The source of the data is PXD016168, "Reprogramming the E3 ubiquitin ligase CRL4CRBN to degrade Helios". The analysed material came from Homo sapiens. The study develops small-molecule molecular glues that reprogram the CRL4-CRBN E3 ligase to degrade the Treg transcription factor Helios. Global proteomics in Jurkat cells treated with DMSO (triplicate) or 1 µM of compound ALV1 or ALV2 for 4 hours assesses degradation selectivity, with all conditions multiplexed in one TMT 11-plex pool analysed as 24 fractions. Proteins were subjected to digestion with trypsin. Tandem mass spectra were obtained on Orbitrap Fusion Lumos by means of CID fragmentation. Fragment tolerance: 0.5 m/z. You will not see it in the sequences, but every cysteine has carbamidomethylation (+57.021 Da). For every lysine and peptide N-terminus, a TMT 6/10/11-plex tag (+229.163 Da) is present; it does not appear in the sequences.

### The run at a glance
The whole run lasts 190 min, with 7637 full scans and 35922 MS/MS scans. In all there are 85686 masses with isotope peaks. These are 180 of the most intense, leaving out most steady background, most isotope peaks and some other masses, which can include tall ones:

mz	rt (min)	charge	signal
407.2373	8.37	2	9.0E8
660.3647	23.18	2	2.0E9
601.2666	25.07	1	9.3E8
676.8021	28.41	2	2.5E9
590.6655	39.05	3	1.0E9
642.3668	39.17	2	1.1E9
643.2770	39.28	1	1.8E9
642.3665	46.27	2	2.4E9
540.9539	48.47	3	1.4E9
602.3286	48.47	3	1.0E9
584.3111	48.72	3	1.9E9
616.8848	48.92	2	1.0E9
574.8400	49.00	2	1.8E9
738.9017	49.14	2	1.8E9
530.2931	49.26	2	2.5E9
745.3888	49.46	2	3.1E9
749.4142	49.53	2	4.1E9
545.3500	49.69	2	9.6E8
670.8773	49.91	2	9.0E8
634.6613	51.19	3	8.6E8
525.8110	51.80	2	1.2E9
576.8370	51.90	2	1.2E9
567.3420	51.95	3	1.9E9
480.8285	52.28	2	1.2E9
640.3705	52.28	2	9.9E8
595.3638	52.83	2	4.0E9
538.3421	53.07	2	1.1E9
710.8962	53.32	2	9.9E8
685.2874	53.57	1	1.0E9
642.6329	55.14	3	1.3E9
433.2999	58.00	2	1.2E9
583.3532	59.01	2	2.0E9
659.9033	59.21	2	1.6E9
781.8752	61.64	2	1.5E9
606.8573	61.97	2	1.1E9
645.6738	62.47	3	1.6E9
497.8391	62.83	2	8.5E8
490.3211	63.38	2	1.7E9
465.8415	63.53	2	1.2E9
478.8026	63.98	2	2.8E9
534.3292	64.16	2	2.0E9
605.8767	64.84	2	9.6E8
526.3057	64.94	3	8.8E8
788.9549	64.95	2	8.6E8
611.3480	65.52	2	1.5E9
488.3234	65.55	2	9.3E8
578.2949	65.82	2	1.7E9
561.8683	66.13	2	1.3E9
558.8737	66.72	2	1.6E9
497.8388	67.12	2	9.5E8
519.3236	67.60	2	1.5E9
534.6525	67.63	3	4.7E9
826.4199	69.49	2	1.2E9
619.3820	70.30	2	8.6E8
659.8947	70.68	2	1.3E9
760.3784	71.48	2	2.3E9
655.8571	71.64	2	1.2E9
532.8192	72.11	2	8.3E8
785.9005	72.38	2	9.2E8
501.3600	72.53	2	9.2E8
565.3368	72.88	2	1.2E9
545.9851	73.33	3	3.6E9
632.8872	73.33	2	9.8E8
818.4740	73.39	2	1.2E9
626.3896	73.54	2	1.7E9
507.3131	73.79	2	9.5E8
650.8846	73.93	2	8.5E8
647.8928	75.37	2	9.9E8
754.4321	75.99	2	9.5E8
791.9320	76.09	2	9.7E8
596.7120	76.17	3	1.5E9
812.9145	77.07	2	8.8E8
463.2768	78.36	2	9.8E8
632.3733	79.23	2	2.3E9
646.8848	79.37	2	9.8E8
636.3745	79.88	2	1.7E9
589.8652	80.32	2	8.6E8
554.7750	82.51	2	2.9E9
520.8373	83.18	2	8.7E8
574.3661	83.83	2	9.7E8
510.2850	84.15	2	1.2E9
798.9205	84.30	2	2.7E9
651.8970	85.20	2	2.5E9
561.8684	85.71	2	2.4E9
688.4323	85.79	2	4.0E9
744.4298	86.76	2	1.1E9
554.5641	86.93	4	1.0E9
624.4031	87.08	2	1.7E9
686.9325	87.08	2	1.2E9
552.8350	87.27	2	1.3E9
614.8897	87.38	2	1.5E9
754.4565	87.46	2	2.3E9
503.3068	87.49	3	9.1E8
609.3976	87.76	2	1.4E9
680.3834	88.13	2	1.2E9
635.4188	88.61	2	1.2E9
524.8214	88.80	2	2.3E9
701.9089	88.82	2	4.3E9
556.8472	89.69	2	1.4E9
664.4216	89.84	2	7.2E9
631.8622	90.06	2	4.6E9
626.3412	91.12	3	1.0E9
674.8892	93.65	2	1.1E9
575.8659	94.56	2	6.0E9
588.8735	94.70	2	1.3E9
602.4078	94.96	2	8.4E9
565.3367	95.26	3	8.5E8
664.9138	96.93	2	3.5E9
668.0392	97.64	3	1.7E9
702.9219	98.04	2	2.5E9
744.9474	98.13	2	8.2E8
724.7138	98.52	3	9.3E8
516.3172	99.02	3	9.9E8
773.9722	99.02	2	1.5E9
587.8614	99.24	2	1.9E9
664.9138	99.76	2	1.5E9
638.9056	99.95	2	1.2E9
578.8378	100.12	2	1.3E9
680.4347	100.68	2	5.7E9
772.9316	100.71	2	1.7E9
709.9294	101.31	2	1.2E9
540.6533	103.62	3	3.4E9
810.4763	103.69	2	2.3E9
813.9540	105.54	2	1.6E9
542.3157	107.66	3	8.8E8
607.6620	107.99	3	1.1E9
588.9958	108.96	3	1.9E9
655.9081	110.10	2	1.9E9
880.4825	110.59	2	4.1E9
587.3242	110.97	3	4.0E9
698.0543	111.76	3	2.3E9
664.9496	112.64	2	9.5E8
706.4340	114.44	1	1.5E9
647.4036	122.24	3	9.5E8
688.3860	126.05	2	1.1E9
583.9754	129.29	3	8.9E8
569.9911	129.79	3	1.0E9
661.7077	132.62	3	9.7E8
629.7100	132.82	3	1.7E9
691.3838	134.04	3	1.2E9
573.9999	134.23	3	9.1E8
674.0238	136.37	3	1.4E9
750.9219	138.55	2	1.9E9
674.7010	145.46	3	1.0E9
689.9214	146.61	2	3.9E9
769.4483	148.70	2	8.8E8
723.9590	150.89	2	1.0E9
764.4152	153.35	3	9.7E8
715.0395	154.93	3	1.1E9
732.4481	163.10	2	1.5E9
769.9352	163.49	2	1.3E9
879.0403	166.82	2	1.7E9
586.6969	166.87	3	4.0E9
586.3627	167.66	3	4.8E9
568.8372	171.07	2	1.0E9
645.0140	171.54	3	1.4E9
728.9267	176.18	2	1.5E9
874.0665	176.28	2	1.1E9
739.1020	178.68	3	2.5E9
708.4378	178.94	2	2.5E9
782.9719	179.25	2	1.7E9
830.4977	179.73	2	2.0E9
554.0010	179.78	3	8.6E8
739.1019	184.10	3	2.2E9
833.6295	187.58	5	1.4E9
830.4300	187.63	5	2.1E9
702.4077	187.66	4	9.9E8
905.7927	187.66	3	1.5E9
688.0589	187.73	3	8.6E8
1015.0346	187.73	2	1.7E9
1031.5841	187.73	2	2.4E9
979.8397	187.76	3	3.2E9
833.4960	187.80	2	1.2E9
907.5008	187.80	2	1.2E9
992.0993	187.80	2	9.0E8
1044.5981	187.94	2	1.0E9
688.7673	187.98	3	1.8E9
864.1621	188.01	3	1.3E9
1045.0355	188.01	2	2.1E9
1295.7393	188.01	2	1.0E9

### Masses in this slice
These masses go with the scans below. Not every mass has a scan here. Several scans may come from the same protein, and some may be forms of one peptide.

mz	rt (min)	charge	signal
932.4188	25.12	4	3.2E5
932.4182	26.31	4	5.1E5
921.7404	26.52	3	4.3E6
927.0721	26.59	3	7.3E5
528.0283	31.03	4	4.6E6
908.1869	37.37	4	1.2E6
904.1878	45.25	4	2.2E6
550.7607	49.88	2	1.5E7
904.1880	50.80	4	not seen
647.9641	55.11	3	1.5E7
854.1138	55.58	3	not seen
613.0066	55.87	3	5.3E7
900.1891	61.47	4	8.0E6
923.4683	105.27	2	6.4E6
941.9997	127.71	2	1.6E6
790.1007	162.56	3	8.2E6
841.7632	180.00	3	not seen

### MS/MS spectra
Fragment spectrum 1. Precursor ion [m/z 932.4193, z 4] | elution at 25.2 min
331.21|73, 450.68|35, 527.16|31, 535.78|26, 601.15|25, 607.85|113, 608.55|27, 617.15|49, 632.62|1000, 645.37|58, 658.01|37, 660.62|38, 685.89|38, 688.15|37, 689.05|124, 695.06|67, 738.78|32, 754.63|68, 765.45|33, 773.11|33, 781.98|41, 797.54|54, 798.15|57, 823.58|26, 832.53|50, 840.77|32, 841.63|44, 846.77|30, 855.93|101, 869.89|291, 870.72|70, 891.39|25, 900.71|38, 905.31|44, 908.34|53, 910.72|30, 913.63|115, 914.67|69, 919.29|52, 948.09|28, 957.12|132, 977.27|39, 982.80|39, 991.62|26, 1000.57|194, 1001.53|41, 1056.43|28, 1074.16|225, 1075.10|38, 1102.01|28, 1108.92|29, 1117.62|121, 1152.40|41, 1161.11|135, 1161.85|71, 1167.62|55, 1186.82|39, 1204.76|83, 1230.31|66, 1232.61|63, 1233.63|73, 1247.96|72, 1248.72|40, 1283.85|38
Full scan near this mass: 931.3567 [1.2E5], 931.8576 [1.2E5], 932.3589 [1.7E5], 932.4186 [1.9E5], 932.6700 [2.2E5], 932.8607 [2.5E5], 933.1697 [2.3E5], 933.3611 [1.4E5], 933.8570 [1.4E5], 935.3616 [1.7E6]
Fragment annotation: 689.05 -> y11++ | 869.89 -> y15++ | 913.63 -> y16++ +S | 957.12 -> y17++ +S | 1000.57 -> y18++ +S | 1074.16 -> y19++ +F | 1117.62 -> y20++ +S | 1161.11 -> y21++ +S | 1204.76 -> y22++ +S | 331.21 -> b1 +T | 1232.61 -> b10 | 632.62 -> y17-H2O+++
Peptide matches:
* TPPSSNSCTASSSSFSSSGSSMSSSQN[Deamidated]QHGSSK, probability 55%
* TPPSSNSCTASSSSFSSSGSSMSSSQNQ[Deamidated]HGSSK, probability 20%
* TPPSSNSCTASSSSFSSSGSSMSSSQ[Deamidated]NQHGSSK, probability 20%
The peaks do not settle the modification site.
Source protein: Mediator of RNA polymerase II transcription subunit 1 (MED1, Q15648)

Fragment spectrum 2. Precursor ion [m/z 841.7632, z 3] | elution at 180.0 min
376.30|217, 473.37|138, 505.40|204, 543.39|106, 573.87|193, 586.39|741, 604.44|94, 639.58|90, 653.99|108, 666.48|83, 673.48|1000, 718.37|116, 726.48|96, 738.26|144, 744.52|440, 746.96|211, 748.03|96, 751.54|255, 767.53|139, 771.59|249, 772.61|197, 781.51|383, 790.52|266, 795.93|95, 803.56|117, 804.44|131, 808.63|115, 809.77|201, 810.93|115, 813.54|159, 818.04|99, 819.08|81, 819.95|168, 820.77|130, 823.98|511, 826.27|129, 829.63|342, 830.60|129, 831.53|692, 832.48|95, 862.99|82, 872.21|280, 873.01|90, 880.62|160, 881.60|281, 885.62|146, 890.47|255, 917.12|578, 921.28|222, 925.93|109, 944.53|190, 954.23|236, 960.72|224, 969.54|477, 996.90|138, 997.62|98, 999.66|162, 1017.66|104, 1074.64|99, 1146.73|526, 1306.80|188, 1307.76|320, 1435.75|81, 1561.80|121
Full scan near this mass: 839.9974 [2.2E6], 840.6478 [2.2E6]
Fragment annotation: 376.30 -> y3 +NSR | 586.39 -> y5 +PL | 673.48 -> y6 +S | 744.52 -> y7 +A | 831.53 -> y8 +S | 944.53 -> y9 +I | 819.95 -> y15++ | 543.39 -> b3 +LSI | 771.59 -> b5 +DI | 885.62 -> b6 +N | 999.66 -> b7 +N | 1146.73 -> b8 +F | 1306.80 -> b9 +C | 1435.75 -> b10 +E | 718.37 -> b10++ | 746.96 -> b11++ +G | 790.52 -> b12++ +S | 890.47 -> b14++ +IS | 925.93 -> b15++ +A | 969.54 -> b16++ +S | 1074.64 -> b18++ +PL | 726.48 -> y7-H2O | 813.54 -> y8-H2O | 1561.80 -> b12-H2O | 781.51 -> b12-H2O++ | 881.60 -> b14-H2O++ | 917.12 -> b15-H2O++ | 960.72 -> b16-H2O++ | 832.48 -> y8 iso1
Peptide matches:
* LSIDINNFCEGSISASPLNSR, probability 99%
Source protein: E3 ubiquitin-protein ligase RNF168 (RNF168, Q8IYW5)

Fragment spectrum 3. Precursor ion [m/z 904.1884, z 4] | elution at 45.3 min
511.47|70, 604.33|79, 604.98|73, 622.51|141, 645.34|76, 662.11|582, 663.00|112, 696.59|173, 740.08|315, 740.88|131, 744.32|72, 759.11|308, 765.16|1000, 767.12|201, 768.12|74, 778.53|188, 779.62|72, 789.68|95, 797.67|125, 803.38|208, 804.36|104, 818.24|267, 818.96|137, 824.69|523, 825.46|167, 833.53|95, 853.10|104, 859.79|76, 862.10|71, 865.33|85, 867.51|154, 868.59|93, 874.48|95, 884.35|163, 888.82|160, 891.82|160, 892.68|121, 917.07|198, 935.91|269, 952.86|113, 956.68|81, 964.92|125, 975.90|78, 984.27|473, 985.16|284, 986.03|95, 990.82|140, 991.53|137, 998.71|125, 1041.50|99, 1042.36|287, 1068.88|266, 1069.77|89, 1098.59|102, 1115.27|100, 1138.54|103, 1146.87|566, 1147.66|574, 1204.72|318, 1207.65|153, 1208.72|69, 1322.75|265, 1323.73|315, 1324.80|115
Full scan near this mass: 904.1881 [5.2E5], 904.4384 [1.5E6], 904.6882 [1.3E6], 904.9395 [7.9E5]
Fragment annotation: 778.53 -> y5 | 696.59 -> y11++ | 740.08 -> y12++ +S | 789.68 -> y13++ +V | 984.27 -> y17++ | 1041.50 -> y18++ +D | 1146.87 -> y20++ +PL | 765.16 -> y20+++ | 803.38 -> y21+++ +D | 865.33 -> y23+++ +GE | 884.35 -> y24+++ +G | 622.51 -> b4 | 867.51 -> b7 +TSG | 511.47 -> b9++ +PG | 1207.65 -> b11 +GE | 1322.75 -> b12 +D | 662.11 -> b12++ | 767.12 -> b14++ +PL | 824.69 -> b15++ +D | 853.10 -> b16++ +G | 917.07 -> b17++ +Q | 990.82 -> b18++ +M[Oxidation] | 1068.88 -> b20++ +GV | 779.62 -> y5 iso1 | 868.59 -> b7 iso1 | 1208.72 -> b11 iso1
Peptide matches:
* HGVVTSGPGGEDPLDGQM[Oxidation]GVSTNSSSHPMSSK, probability 98%
Source protein: Mediator of RNA polymerase II transcription subunit 1 (MED1, Q15648)

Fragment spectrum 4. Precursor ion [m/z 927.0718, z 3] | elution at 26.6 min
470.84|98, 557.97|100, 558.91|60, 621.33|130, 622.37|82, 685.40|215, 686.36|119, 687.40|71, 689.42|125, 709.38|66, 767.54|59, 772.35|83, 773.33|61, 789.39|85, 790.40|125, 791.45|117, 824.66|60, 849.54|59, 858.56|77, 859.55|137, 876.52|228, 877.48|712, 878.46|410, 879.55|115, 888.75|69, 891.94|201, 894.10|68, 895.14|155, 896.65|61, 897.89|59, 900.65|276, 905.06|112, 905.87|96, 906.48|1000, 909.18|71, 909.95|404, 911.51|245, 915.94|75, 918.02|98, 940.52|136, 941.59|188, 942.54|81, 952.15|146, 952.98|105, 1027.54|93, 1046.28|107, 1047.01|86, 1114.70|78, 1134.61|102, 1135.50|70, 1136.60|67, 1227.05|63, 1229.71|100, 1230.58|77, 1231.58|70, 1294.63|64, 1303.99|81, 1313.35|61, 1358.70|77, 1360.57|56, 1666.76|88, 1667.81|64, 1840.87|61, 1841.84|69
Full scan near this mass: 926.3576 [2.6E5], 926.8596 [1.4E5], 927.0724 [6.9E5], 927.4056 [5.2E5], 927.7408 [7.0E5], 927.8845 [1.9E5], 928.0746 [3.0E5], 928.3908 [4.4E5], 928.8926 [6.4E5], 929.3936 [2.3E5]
Fragment annotation: 685.40 -> y5 | 772.35 -> y6 +S | 940.52 -> y8 +PA | 470.84 -> y8++ | 1027.54 -> y9 +S | 1114.70 -> y10 +S | 557.97 -> y10++ | 1358.70 -> y12 +ED | 952.15 -> y17++ | 1046.28 -> y19++ +TS | 689.42 -> b5 | 790.40 -> b6 +T | 877.48 -> b7 +S | 1134.61 -> b9 +PC | 859.55 -> b7-H2O | 824.66 -> b14-H2O++ | 911.51 -> b16-H2O++ | 849.54 -> a7 | 1229.71 -> y11 or b22-H2O++ | 686.36 -> y5 iso1 | 878.46 -> b7 iso1 | 1135.50 -> b9 iso1
Peptide matches:
* VSTGDTSPCGTEEDSSPASPM[Oxidation]HER, probability 90%
Source protein: Uncharacterized protein KIAA0930 (KIAA0930, Q6ICG6)

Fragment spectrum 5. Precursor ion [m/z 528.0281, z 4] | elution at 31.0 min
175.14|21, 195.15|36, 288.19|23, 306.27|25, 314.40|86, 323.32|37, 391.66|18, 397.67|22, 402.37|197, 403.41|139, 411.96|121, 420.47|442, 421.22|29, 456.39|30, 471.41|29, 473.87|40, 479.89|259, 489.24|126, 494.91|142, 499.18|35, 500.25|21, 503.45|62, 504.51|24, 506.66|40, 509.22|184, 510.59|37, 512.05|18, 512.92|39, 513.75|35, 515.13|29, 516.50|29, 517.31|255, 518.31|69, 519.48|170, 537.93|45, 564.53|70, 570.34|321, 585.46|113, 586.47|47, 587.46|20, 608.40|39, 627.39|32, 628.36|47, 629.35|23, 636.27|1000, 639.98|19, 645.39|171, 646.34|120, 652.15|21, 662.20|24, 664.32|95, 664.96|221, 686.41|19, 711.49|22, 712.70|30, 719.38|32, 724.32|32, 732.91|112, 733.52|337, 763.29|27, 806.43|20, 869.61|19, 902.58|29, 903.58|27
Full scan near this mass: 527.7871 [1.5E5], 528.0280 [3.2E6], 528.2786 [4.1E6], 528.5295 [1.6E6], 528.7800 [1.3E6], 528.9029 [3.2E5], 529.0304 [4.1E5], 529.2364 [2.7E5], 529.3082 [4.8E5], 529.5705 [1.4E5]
Fragment annotation: 175.14 -> y1 +R | 288.19 -> y2 +L | 402.37 -> y3 +N | 517.31 -> y4 +N[Deamidated] | 645.39 -> y5 +Q | 420.47 -> y7++ +GH | 509.22 -> y13+++ | 456.39 -> b2 +LL | 585.46 -> b3 +E | 686.41 -> b4 +T | 902.58 -> b6 +TD | 636.27 -> b9++ +RPD | 664.32 -> b10++ +G | 732.91 -> b11++ +H | 489.24 -> b11+++ | 570.34 -> b13+++ +QN[Deamidated] | 628.36 -> y5-NH3 | 518.31 -> y4 iso1 | 586.47 -> b3 iso1 | 629.35 -> y5-NH3 iso1
Peptide matches:
* LLETTDRPDGHQN[Deamidated]NLR, probability 70%
* LLETTDRPDGHQNN[Deamidated]LR, probability 15%
The peaks do not settle the modification site.
Source protein: Importin subunit beta-1 (KPNB1, Q14974)

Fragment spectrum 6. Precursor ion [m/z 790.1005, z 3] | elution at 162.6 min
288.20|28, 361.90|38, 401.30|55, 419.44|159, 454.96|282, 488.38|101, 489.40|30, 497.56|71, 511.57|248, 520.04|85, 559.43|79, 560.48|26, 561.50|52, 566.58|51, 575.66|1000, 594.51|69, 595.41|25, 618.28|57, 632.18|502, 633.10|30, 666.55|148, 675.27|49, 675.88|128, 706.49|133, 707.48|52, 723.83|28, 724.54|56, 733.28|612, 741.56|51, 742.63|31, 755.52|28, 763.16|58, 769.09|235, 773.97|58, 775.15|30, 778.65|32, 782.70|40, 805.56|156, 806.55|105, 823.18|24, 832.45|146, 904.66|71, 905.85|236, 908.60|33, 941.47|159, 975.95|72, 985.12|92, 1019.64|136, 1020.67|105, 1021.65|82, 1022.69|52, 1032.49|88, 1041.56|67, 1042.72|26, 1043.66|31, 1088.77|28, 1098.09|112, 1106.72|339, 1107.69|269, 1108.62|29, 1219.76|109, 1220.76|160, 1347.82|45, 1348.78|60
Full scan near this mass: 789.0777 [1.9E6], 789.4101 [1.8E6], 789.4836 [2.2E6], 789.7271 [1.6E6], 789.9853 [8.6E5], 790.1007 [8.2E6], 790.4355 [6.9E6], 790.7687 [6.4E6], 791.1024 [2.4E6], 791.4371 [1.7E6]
Fragment annotation: 288.20 -> y2 +LR | 401.30 -> y3 +L | 488.38 -> y4 +S | 559.43 -> y5 +A | 706.49 -> y6 +M[Oxidation] | 805.56 -> y7 +V | 904.66 -> y8 +V | 1019.64 -> y9 +D | 1106.72 -> y10 +S | 1219.76 -> y11 +I | 1347.82 -> y12 +Q | 594.51 -> b3 +VQH | 361.90 -> b4++ +Q | 419.44 -> b5++ +D | 908.60 -> b6 +A | 454.96 -> b6++ | 511.57 -> b7++ +L | 575.66 -> b8++ +Q | 632.18 -> b9++ +I | 733.28 -> b11++ +SD | 782.70 -> b12++ +V | 832.45 -> b13++ +V | 905.85 -> b14++ +M[Oxidation] | 941.47 -> b15++ +A | 666.55 -> b10-H2O++ | 489.40 -> y4 iso1 | 560.48 -> y5 iso1 | 595.41 -> b3 iso1 | 707.48 -> y6 iso1 | 806.55 -> y7 iso1 | 1107.69 -> y10 iso1
Peptide matches:
* VQHQDALQISDVVM[Oxidation]ASLLR, probability 99%
Source protein: Importin subunit beta-1 (KPNB1, Q14974)

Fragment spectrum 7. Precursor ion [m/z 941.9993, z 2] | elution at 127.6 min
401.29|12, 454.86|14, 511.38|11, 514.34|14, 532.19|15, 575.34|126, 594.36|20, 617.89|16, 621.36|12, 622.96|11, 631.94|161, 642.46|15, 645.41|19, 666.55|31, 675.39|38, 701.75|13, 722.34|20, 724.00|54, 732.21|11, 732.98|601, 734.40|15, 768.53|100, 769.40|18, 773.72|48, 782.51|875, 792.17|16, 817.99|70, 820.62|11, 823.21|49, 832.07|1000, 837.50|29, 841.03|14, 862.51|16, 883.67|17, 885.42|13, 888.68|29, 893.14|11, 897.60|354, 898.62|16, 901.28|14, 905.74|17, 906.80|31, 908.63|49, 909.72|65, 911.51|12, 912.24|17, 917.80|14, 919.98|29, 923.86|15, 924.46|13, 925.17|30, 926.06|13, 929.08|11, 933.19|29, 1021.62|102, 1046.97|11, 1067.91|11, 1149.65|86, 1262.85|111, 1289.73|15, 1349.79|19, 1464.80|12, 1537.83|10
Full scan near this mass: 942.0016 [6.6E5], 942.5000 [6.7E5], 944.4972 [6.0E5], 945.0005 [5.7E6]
Compared with scan 6, this peptide measures about 485.30 Da lighter. The peaks in common include scan 6's b3, b6, b8++, b9++, b11++, b12++ and b13++.
Fragment annotation: 594.36 -> b3 +VQH | 837.50 -> b5 +QD | 908.63 -> b6 +A | 1021.62 -> b7 +L | 1149.65 -> b8 +Q | 575.34 -> b8++ | 1262.85 -> b9 +I | 631.94 -> b9++ | 675.39 -> b10++ +S | 732.98 -> b11++ +D | 782.51 -> b12++ +V | 832.07 -> b13++ +V | 897.60 -> b14++ +M | 724.00 -> b11-H2O++ | 933.19 -> precursor-H2O++
Peptide matches:
* VQHQDALQISDVVMA, probability 99%
Source protein: Importin subunit beta-1 (KPNB1, Q14974)

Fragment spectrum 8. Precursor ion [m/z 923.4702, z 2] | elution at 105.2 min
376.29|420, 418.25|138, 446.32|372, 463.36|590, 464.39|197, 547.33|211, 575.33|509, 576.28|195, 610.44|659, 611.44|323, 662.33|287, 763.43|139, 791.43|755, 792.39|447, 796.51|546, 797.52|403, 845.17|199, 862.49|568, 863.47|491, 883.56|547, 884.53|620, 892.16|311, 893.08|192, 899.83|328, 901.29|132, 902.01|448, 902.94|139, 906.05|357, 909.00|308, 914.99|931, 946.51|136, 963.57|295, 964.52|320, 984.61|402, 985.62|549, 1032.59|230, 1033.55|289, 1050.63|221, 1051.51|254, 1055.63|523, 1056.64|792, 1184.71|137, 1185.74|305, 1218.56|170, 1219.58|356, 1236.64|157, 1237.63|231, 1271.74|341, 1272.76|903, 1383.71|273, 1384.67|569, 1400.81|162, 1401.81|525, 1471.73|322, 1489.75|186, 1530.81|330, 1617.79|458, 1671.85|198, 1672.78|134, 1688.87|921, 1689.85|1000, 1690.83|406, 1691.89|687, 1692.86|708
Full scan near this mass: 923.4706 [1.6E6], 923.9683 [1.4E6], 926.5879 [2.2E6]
Fragment annotation: 376.29 -> y1 +K | 463.36 -> y2 +S | 610.44 -> y3 +F | 796.51 -> y4 +W | 883.56 -> y5 +S | 984.61 -> y6 +T | 1055.63 -> y7 +A | 1184.71 -> y8 +E | 1271.74 -> y9 +S | 1400.81 -> y10 +E | 446.32 -> b2 +SE | 575.33 -> b3 +E | 662.33 -> b4 +S | 791.43 -> b5 +E | 862.49 -> b6 +A | 963.57 -> b7 +T | 1050.63 -> b8 +S | 1236.64 -> b9 +W | 1383.71 -> b10 +F | 946.51 -> b7-NH3 | 1032.59 -> b8-H2O | 1033.55 -> b8-NH3 | 1218.56 -> b9-H2O | 418.25 -> a2 | 547.33 -> a3 | 763.43 -> a5 | 464.39 -> y2 iso1 | 576.28 -> b3 iso1 | 611.44 -> y3 iso1 | 792.39 -> b5 iso1
Peptide matches:
* SEESEATSWFSK, probability 99%
Source protein: Synaptojanin-1 (SYNJ1, O43426)

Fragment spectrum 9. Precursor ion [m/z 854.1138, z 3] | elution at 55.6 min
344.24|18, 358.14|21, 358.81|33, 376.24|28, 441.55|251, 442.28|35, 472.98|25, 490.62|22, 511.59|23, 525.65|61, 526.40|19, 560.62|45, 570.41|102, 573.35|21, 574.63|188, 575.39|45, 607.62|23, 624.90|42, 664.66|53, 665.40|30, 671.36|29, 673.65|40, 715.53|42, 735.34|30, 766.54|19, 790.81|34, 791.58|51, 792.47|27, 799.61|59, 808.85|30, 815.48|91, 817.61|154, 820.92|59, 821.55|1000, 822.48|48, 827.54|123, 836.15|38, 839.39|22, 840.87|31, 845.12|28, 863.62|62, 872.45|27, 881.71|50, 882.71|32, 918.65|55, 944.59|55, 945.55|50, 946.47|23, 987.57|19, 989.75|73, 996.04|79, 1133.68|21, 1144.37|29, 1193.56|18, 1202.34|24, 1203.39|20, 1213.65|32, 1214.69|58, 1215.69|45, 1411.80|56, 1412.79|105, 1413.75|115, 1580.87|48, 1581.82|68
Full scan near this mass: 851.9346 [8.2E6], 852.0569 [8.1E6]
Fragment annotation: no ion series assigned
Peptide matches: unidentified

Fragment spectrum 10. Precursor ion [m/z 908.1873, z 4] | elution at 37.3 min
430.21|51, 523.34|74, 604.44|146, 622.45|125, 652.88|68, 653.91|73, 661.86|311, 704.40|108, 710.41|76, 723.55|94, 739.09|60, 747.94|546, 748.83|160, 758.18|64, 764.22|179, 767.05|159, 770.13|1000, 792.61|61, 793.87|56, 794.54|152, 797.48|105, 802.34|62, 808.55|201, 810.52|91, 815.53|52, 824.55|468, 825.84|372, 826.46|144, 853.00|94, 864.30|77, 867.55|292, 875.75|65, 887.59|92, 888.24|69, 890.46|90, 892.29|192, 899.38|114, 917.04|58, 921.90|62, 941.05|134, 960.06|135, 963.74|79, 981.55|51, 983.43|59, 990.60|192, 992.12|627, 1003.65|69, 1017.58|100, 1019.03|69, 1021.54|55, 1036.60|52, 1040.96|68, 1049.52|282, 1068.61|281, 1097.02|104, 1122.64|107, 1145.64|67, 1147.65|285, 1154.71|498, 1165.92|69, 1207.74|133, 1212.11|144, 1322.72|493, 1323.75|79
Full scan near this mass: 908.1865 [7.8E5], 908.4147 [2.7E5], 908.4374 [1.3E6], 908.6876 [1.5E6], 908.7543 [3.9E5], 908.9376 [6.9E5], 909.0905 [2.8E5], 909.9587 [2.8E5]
Against scan 3, this peptide measures about 16.00 Da heavier. The peaks in common include scan 3's b11, b12, b14++, b15++, b16++, b17++, b18++ and b20++. Moved by the same mass, divided by the ion's charge: that scan's y5 to 794.54, y11++ to 704.40, y12++ to 747.94, y13++ to 797.48, y17++ to 992.12.
Fragment annotation: 794.54 -> y5 | 653.91 -> y10++ | 704.40 -> y11++ +T | 747.94 -> y12++ +S | 797.48 -> y13++ +V | 825.84 -> y14++ +G | 963.74 -> y16++ +QM[Oxidation] | 992.12 -> y17++ +G | 1049.52 -> y18++ +D | 1154.71 -> y20++ +PL | 770.13 -> y20+++ | 1212.11 -> y21++ +D | 808.55 -> y21+++ | 941.05 -> y26+++ | 523.34 -> b3 +HGV | 622.45 -> b4 +V | 723.55 -> b5 +T | 810.52 -> b6 +S | 867.55 -> b7 +G | 1021.54 -> b9 +PG | 1207.74 -> b11 +GE | 1322.72 -> b12 +D | 710.41 -> b13++ +P | 767.05 -> b14++ +L | 824.55 -> b15++ +D | 853.00 -> b16++ +G | 917.04 -> b17++ +Q | 990.60 -> b18++ +M[Oxidation] | 1019.03 -> b19++ +G | 1068.61 -> b20++ +V | 1145.64 -> y20-H2O++ | 792.61 -> b6-H2O | 981.55 -> b18-H2O++ | 604.44 -> b4-H2O or b11++ | 661.86 -> b12++ or y17+++ | 1323.75 -> b12 iso1
Peptide matches:
* HGVVTSGPGGEDPLDGQM[Oxidation]GVSTNSSSHPM[Oxidation]SSK, probability 99%
Source protein: Mediator of RNA polymerase II transcription subunit 1 (MED1, Q15648)

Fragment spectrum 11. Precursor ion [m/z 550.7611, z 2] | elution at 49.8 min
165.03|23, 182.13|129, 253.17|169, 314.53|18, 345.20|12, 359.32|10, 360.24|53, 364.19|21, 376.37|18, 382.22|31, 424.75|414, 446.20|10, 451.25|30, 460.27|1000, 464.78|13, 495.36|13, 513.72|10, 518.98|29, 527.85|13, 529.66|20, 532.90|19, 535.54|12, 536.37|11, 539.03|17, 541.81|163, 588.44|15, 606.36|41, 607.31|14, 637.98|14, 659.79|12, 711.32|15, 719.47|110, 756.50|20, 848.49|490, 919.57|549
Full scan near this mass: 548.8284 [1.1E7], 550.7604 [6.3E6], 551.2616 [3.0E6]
Fragment annotation: 182.13 -> y1 +Y | 253.17 -> y2 +A | 382.22 -> y3 +E | 606.36 -> b3 +ESC | 719.47 -> b4 +L | 848.49 -> b5 +E | 919.57 -> b6 +A | 165.03 -> y1-NH3 | 364.19 -> y3-H2O | 541.81 -> precursor-H2O++ | 607.31 -> b3 iso1
Peptide matches:
* ESCLEAY, probability 99%
Source protein: Importin subunit beta-1 (KPNB1, Q14974)

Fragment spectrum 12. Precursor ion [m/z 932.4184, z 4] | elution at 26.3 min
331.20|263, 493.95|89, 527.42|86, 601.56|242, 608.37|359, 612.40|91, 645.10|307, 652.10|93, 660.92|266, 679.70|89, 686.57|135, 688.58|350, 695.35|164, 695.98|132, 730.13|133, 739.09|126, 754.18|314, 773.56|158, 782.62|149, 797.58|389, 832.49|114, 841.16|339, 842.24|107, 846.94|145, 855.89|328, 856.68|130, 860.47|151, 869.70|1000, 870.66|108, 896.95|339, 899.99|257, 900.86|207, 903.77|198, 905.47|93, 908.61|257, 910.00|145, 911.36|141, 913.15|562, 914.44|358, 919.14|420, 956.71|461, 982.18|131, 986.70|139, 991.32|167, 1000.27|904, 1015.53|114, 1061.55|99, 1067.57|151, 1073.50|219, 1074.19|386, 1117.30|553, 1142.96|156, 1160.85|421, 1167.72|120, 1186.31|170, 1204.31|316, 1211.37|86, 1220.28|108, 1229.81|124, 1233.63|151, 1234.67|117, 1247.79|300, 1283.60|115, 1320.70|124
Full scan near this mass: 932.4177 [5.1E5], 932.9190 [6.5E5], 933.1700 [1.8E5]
Fragment annotation: 493.95 -> y7++ | 601.56 -> y9++ +SQ | 645.10 -> y10++ +S | 688.58 -> y11++ +S | 754.18 -> y12++ +M | 841.16 -> y14++ +SS | 869.70 -> y15++ +G | 913.15 -> y16++ +S | 956.71 -> y17++ +S | 1000.27 -> y18++ +S | 1073.50 -> y19++ +F | 1117.30 -> y20++ +S | 1160.85 -> y21++ +S | 1204.31 -> y22++ +S | 1247.79 -> y23++ +S | 855.89 -> y24+++ +A | 331.20 -> b1 +T | 612.40 -> b4 +PPS | 1061.55 -> b8 | 1233.63 -> b10 +TA | 1320.70 -> b11 +S | 908.61 -> b16++ | 1067.57 -> b20++ | 1220.28 -> b23++ +SMS | 1167.72 -> b22-H2O++ | 986.70 -> y7 or b18-H2O++ | 1234.67 -> b10 iso1
Peptide matches:
* TPPSSN[Deamidated]SCTASSSSFSSSGSSMSSSQNQHGSSK, probability 80%
Source protein: Mediator of RNA polymerase II transcription subunit 1 (MED1, Q15648), if the peptide is right

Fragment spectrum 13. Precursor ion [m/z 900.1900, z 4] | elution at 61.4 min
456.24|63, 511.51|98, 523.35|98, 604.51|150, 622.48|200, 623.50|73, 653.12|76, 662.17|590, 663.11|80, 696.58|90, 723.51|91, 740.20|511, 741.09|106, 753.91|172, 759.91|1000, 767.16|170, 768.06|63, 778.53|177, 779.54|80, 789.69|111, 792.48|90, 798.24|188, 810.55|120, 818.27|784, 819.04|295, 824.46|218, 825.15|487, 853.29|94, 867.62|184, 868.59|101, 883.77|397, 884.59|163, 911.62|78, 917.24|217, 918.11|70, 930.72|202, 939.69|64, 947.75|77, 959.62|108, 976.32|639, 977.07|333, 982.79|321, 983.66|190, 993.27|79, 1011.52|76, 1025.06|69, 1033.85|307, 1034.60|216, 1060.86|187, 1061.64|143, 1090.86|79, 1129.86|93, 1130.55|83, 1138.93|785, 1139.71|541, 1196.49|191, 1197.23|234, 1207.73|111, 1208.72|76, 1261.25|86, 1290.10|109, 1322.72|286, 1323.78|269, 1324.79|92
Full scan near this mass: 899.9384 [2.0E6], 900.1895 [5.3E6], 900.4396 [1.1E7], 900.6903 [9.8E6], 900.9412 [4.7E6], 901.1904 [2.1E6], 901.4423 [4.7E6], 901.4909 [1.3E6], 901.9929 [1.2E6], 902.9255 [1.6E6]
Against scan 3, this peptide measures about 15.99 Da lighter. Shared peaks include that scan's b14++, b15++, b16++, b17++, y5, y11++, y12++ and y13++. Moved by the same mass, divided by the ion's charge: that scan's b18++ to 982.79, b20++ to 1060.86, y17++ to 976.32, y18++ to 1033.85, y20++ to 1138.93.
Fragment annotation: 778.53 -> y5 | 696.58 -> y11++ | 740.20 -> y12++ +S | 789.69 -> y13++ +V | 818.27 -> y14++ +G | 883.77 -> y15++ +M | 947.75 -> y16++ +Q | 976.32 -> y17++ +G | 1033.85 -> y18++ +D | 1138.93 -> y20++ +PL | 1196.49 -> y21++ +D | 523.35 -> b3 +HGV | 622.48 -> b4 +V | 723.51 -> b5 +T | 810.55 -> b6 +S | 867.62 -> b7 +G | 511.51 -> b9++ +PG | 1207.73 -> b11 +GE | 1322.72 -> b12 +D | 662.17 -> b12++ | 767.16 -> b14++ +PL | 824.46 -> b15++ +D | 853.29 -> b16++ +G | 917.24 -> b17++ +Q | 982.79 -> b18++ +M | 1060.86 -> b20++ +GV | 792.48 -> b6-H2O | 604.51 -> b11++ or b4-H2O | 623.50 -> b4 iso1 | 779.54 -> y5 iso1 | 868.59 -> b7 iso1 | 1208.72 -> b11 iso1 | 1323.78 -> b12 iso1
Peptide matches:
* HGVVTSGPGGEDPLDGQMGVSTNSSSHPMSSK, probability 99%
Source protein: Mediator of RNA polymerase II transcription subunit 1 (MED1, Q15648)

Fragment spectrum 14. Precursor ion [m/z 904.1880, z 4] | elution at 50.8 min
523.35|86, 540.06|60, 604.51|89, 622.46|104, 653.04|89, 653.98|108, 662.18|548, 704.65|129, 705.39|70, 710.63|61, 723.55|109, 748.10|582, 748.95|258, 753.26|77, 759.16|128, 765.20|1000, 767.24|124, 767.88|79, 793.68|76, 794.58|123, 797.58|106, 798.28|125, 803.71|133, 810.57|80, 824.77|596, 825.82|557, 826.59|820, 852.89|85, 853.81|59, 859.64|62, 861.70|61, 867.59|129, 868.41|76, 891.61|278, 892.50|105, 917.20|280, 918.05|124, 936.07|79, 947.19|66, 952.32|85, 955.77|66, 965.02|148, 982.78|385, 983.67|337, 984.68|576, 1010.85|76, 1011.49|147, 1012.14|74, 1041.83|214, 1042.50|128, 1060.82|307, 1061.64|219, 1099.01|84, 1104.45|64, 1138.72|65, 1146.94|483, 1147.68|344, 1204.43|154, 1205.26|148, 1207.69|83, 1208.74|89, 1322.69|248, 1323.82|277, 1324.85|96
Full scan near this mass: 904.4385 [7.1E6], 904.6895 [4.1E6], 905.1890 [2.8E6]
Same precursor as scan 3, but 5 min later. A modification may sit on another residue here, which would move the fragments between the two sites. Recurring here: that scan's b12, b12++, b14++, b15++, b16++, b17++, y18++ and y20++.
Fragment annotation: 794.58 -> y5 | 653.98 -> y10++ | 748.10 -> y12++ +ST | 891.61 -> y15++ +MGV | 955.77 -> y16++ +Q | 1041.83 -> y18++ +DG | 1146.94 -> y20++ +PL | 1204.43 -> y21++ +D | 523.35 -> b3 +HGV | 622.46 -> b4 +V | 723.55 -> b5 +T | 810.57 -> b6 +S | 867.59 -> b7 +G | 540.06 -> b10++ +PGG | 1207.69 -> b11 +E | 1322.69 -> b12 +D | 662.18 -> b12++ | 710.63 -> b13++ +P | 767.24 -> b14++ +L | 824.77 -> b15++ +D | 852.89 -> b16++ +G | 917.20 -> b17++ +Q | 982.78 -> b18++ +M | 1010.85 -> b19++ +G | 1060.82 -> b20++ +V | 705.39 -> b5-H2O | 604.51 -> b11++ or b4-H2O | 868.41 -> b7 iso1
Peptide matches:
* HGVVTSGPGGEDPLDGQMGVSTNSSSHPM[Oxidation]SSK, probability 99%
Source protein: Mediator of RNA polymerase II transcription subunit 1 (MED1, Q15648)

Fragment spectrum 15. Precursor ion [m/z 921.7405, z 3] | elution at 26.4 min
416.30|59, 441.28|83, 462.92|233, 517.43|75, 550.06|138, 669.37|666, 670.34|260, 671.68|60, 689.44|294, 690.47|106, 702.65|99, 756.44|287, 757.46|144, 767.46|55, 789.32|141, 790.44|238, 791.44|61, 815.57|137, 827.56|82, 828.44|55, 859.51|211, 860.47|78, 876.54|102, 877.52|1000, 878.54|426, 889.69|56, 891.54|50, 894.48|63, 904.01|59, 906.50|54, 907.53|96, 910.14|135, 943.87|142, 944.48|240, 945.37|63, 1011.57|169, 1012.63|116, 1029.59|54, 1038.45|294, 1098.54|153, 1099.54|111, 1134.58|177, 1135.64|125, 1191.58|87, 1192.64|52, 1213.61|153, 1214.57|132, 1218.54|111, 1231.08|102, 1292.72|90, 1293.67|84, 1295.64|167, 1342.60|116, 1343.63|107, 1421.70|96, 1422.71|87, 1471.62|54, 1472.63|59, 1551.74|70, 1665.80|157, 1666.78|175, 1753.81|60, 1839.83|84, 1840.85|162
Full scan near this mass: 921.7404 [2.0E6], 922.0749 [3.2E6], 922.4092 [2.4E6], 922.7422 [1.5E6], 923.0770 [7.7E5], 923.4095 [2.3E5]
Compared with scan 4, the neutral mass is about 15.99 Da lighter. Recurring here: that scan's b5, b6, b7 and b9. Moved by the same mass, divided by the ion's charge: that scan's y5 to 669.37, y6 to 756.44, y8++ to 462.92, y9 to 1011.57, y10 to 1098.54.
Fragment annotation: 441.28 -> y3 +HER | 669.37 -> y5 +PM | 756.44 -> y6 +S | 827.56 -> y7 +A | 462.92 -> y8++ +P | 1011.57 -> y9 +S | 1098.54 -> y10 +S | 550.06 -> y10++ | 1213.61 -> y11 +D | 1342.60 -> y12 +E | 671.68 -> y12++ | 1471.62 -> y13 +E | 815.57 -> y15++ +GT | 943.87 -> y17++ +PC | 416.30 -> b2 +VS | 517.43 -> b3 +T | 689.44 -> b5 +GD | 790.44 -> b6 +T | 877.52 -> b7 +S | 1134.58 -> b9 +PC | 1191.58 -> b10 +G | 1292.72 -> b11 +T | 1421.70 -> b12 +E | 1665.80 -> b14 +ED | 1839.83 -> b16 +SS | 906.50 -> y8-H2O | 907.53 -> y8-NH3 | 859.51 -> b7-H2O | 702.65 -> b12-H2O++ | 670.34 -> y5 iso1 | 690.47 -> b5 iso1 | 757.46 -> y6 iso1 | 791.44 -> b6 iso1 | 828.44 -> y7 iso1 | 860.47 -> b7-H2O iso1 | 878.54 -> b7 iso1 | 1012.63 -> y9 iso1 | 1099.54 -> y10 iso1 | 1135.64 -> b9 iso1 | 1192.64 -> b10 iso1 | 1214.57 -> y11 iso1 | 1293.67 -> b11 iso1 | 1343.63 -> y12 iso1 | 1422.71 -> b12 iso1 | 1472.63 -> y13 iso1 | 1666.78 -> b14 iso1
Peptide matches:
* VSTGDTSPCGTEEDSSPASPMHER, probability 99%
Source protein: Uncharacterized protein KIAA0930 (KIAA0930, Q6ICG6)

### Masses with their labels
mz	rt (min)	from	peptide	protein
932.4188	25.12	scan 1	TPPSSNSCTASSSSFSSSGSSMSSSQN[Deamidated]QHGSSK (site uncertain)	MED1
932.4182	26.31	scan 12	TPPSSN[Deamidated]SCTASSSSFSSSGSSMSSSQNQHGSSK (uncertain)	MED1, if the peptide is right
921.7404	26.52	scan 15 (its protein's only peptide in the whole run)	VSTGDTSPCGTEEDSSPASPMHER	KIAA0930 (rests on one peptide)
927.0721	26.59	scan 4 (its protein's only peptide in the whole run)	VSTGDTSPCGTEEDSSPASPM[Oxidation]HER	KIAA0930 (rests on one peptide)
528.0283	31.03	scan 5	LLETTDRPDGHQN[Deamidated]NLR (site uncertain)	KPNB1
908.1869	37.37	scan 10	HGVVTSGPGGEDPLDGQM[Oxidation]GVSTNSSSHPM[Oxidation]SSK	MED1
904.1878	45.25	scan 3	HGVVTSGPGGEDPLDGQM[Oxidation]GVSTNSSSHPMSSK	MED1
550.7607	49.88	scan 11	ESCLEAY	KPNB1
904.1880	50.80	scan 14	HGVVTSGPGGEDPLDGQMGVSTNSSSHPM[Oxidation]SSK	MED1
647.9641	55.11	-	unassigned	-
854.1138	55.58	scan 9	unassigned	-
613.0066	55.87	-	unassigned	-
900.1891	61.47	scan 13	HGVVTSGPGGEDPLDGQMGVSTNSSSHPMSSK	MED1
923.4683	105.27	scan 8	SEESEATSWFSK	SYNJ1
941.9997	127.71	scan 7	VQHQDALQISDVVMA	KPNB1
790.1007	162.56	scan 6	VQHQDALQISDVVM[Oxidation]ASLLR	KPNB1
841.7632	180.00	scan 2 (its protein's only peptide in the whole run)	LSIDINNFCEGSISASPLNSR	RNF168 (rests on one peptide)

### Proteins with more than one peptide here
- Scans 1, 3, 10, 13 and 14: 2 peptides of Mediator of RNA polymerase II transcription subunit 1 (MED1, Q15648). These scans cover residues 1259-1291 and 1312-1343 of its 1581 residues. Scan 12 may belong here too.
- Scans 5, 6, 7 and 11: 4 peptides of Importin subunit beta-1 (KPNB1, Q14974). These scans cover residues 510-525, 595-613 and 763-769 of its 876 residues.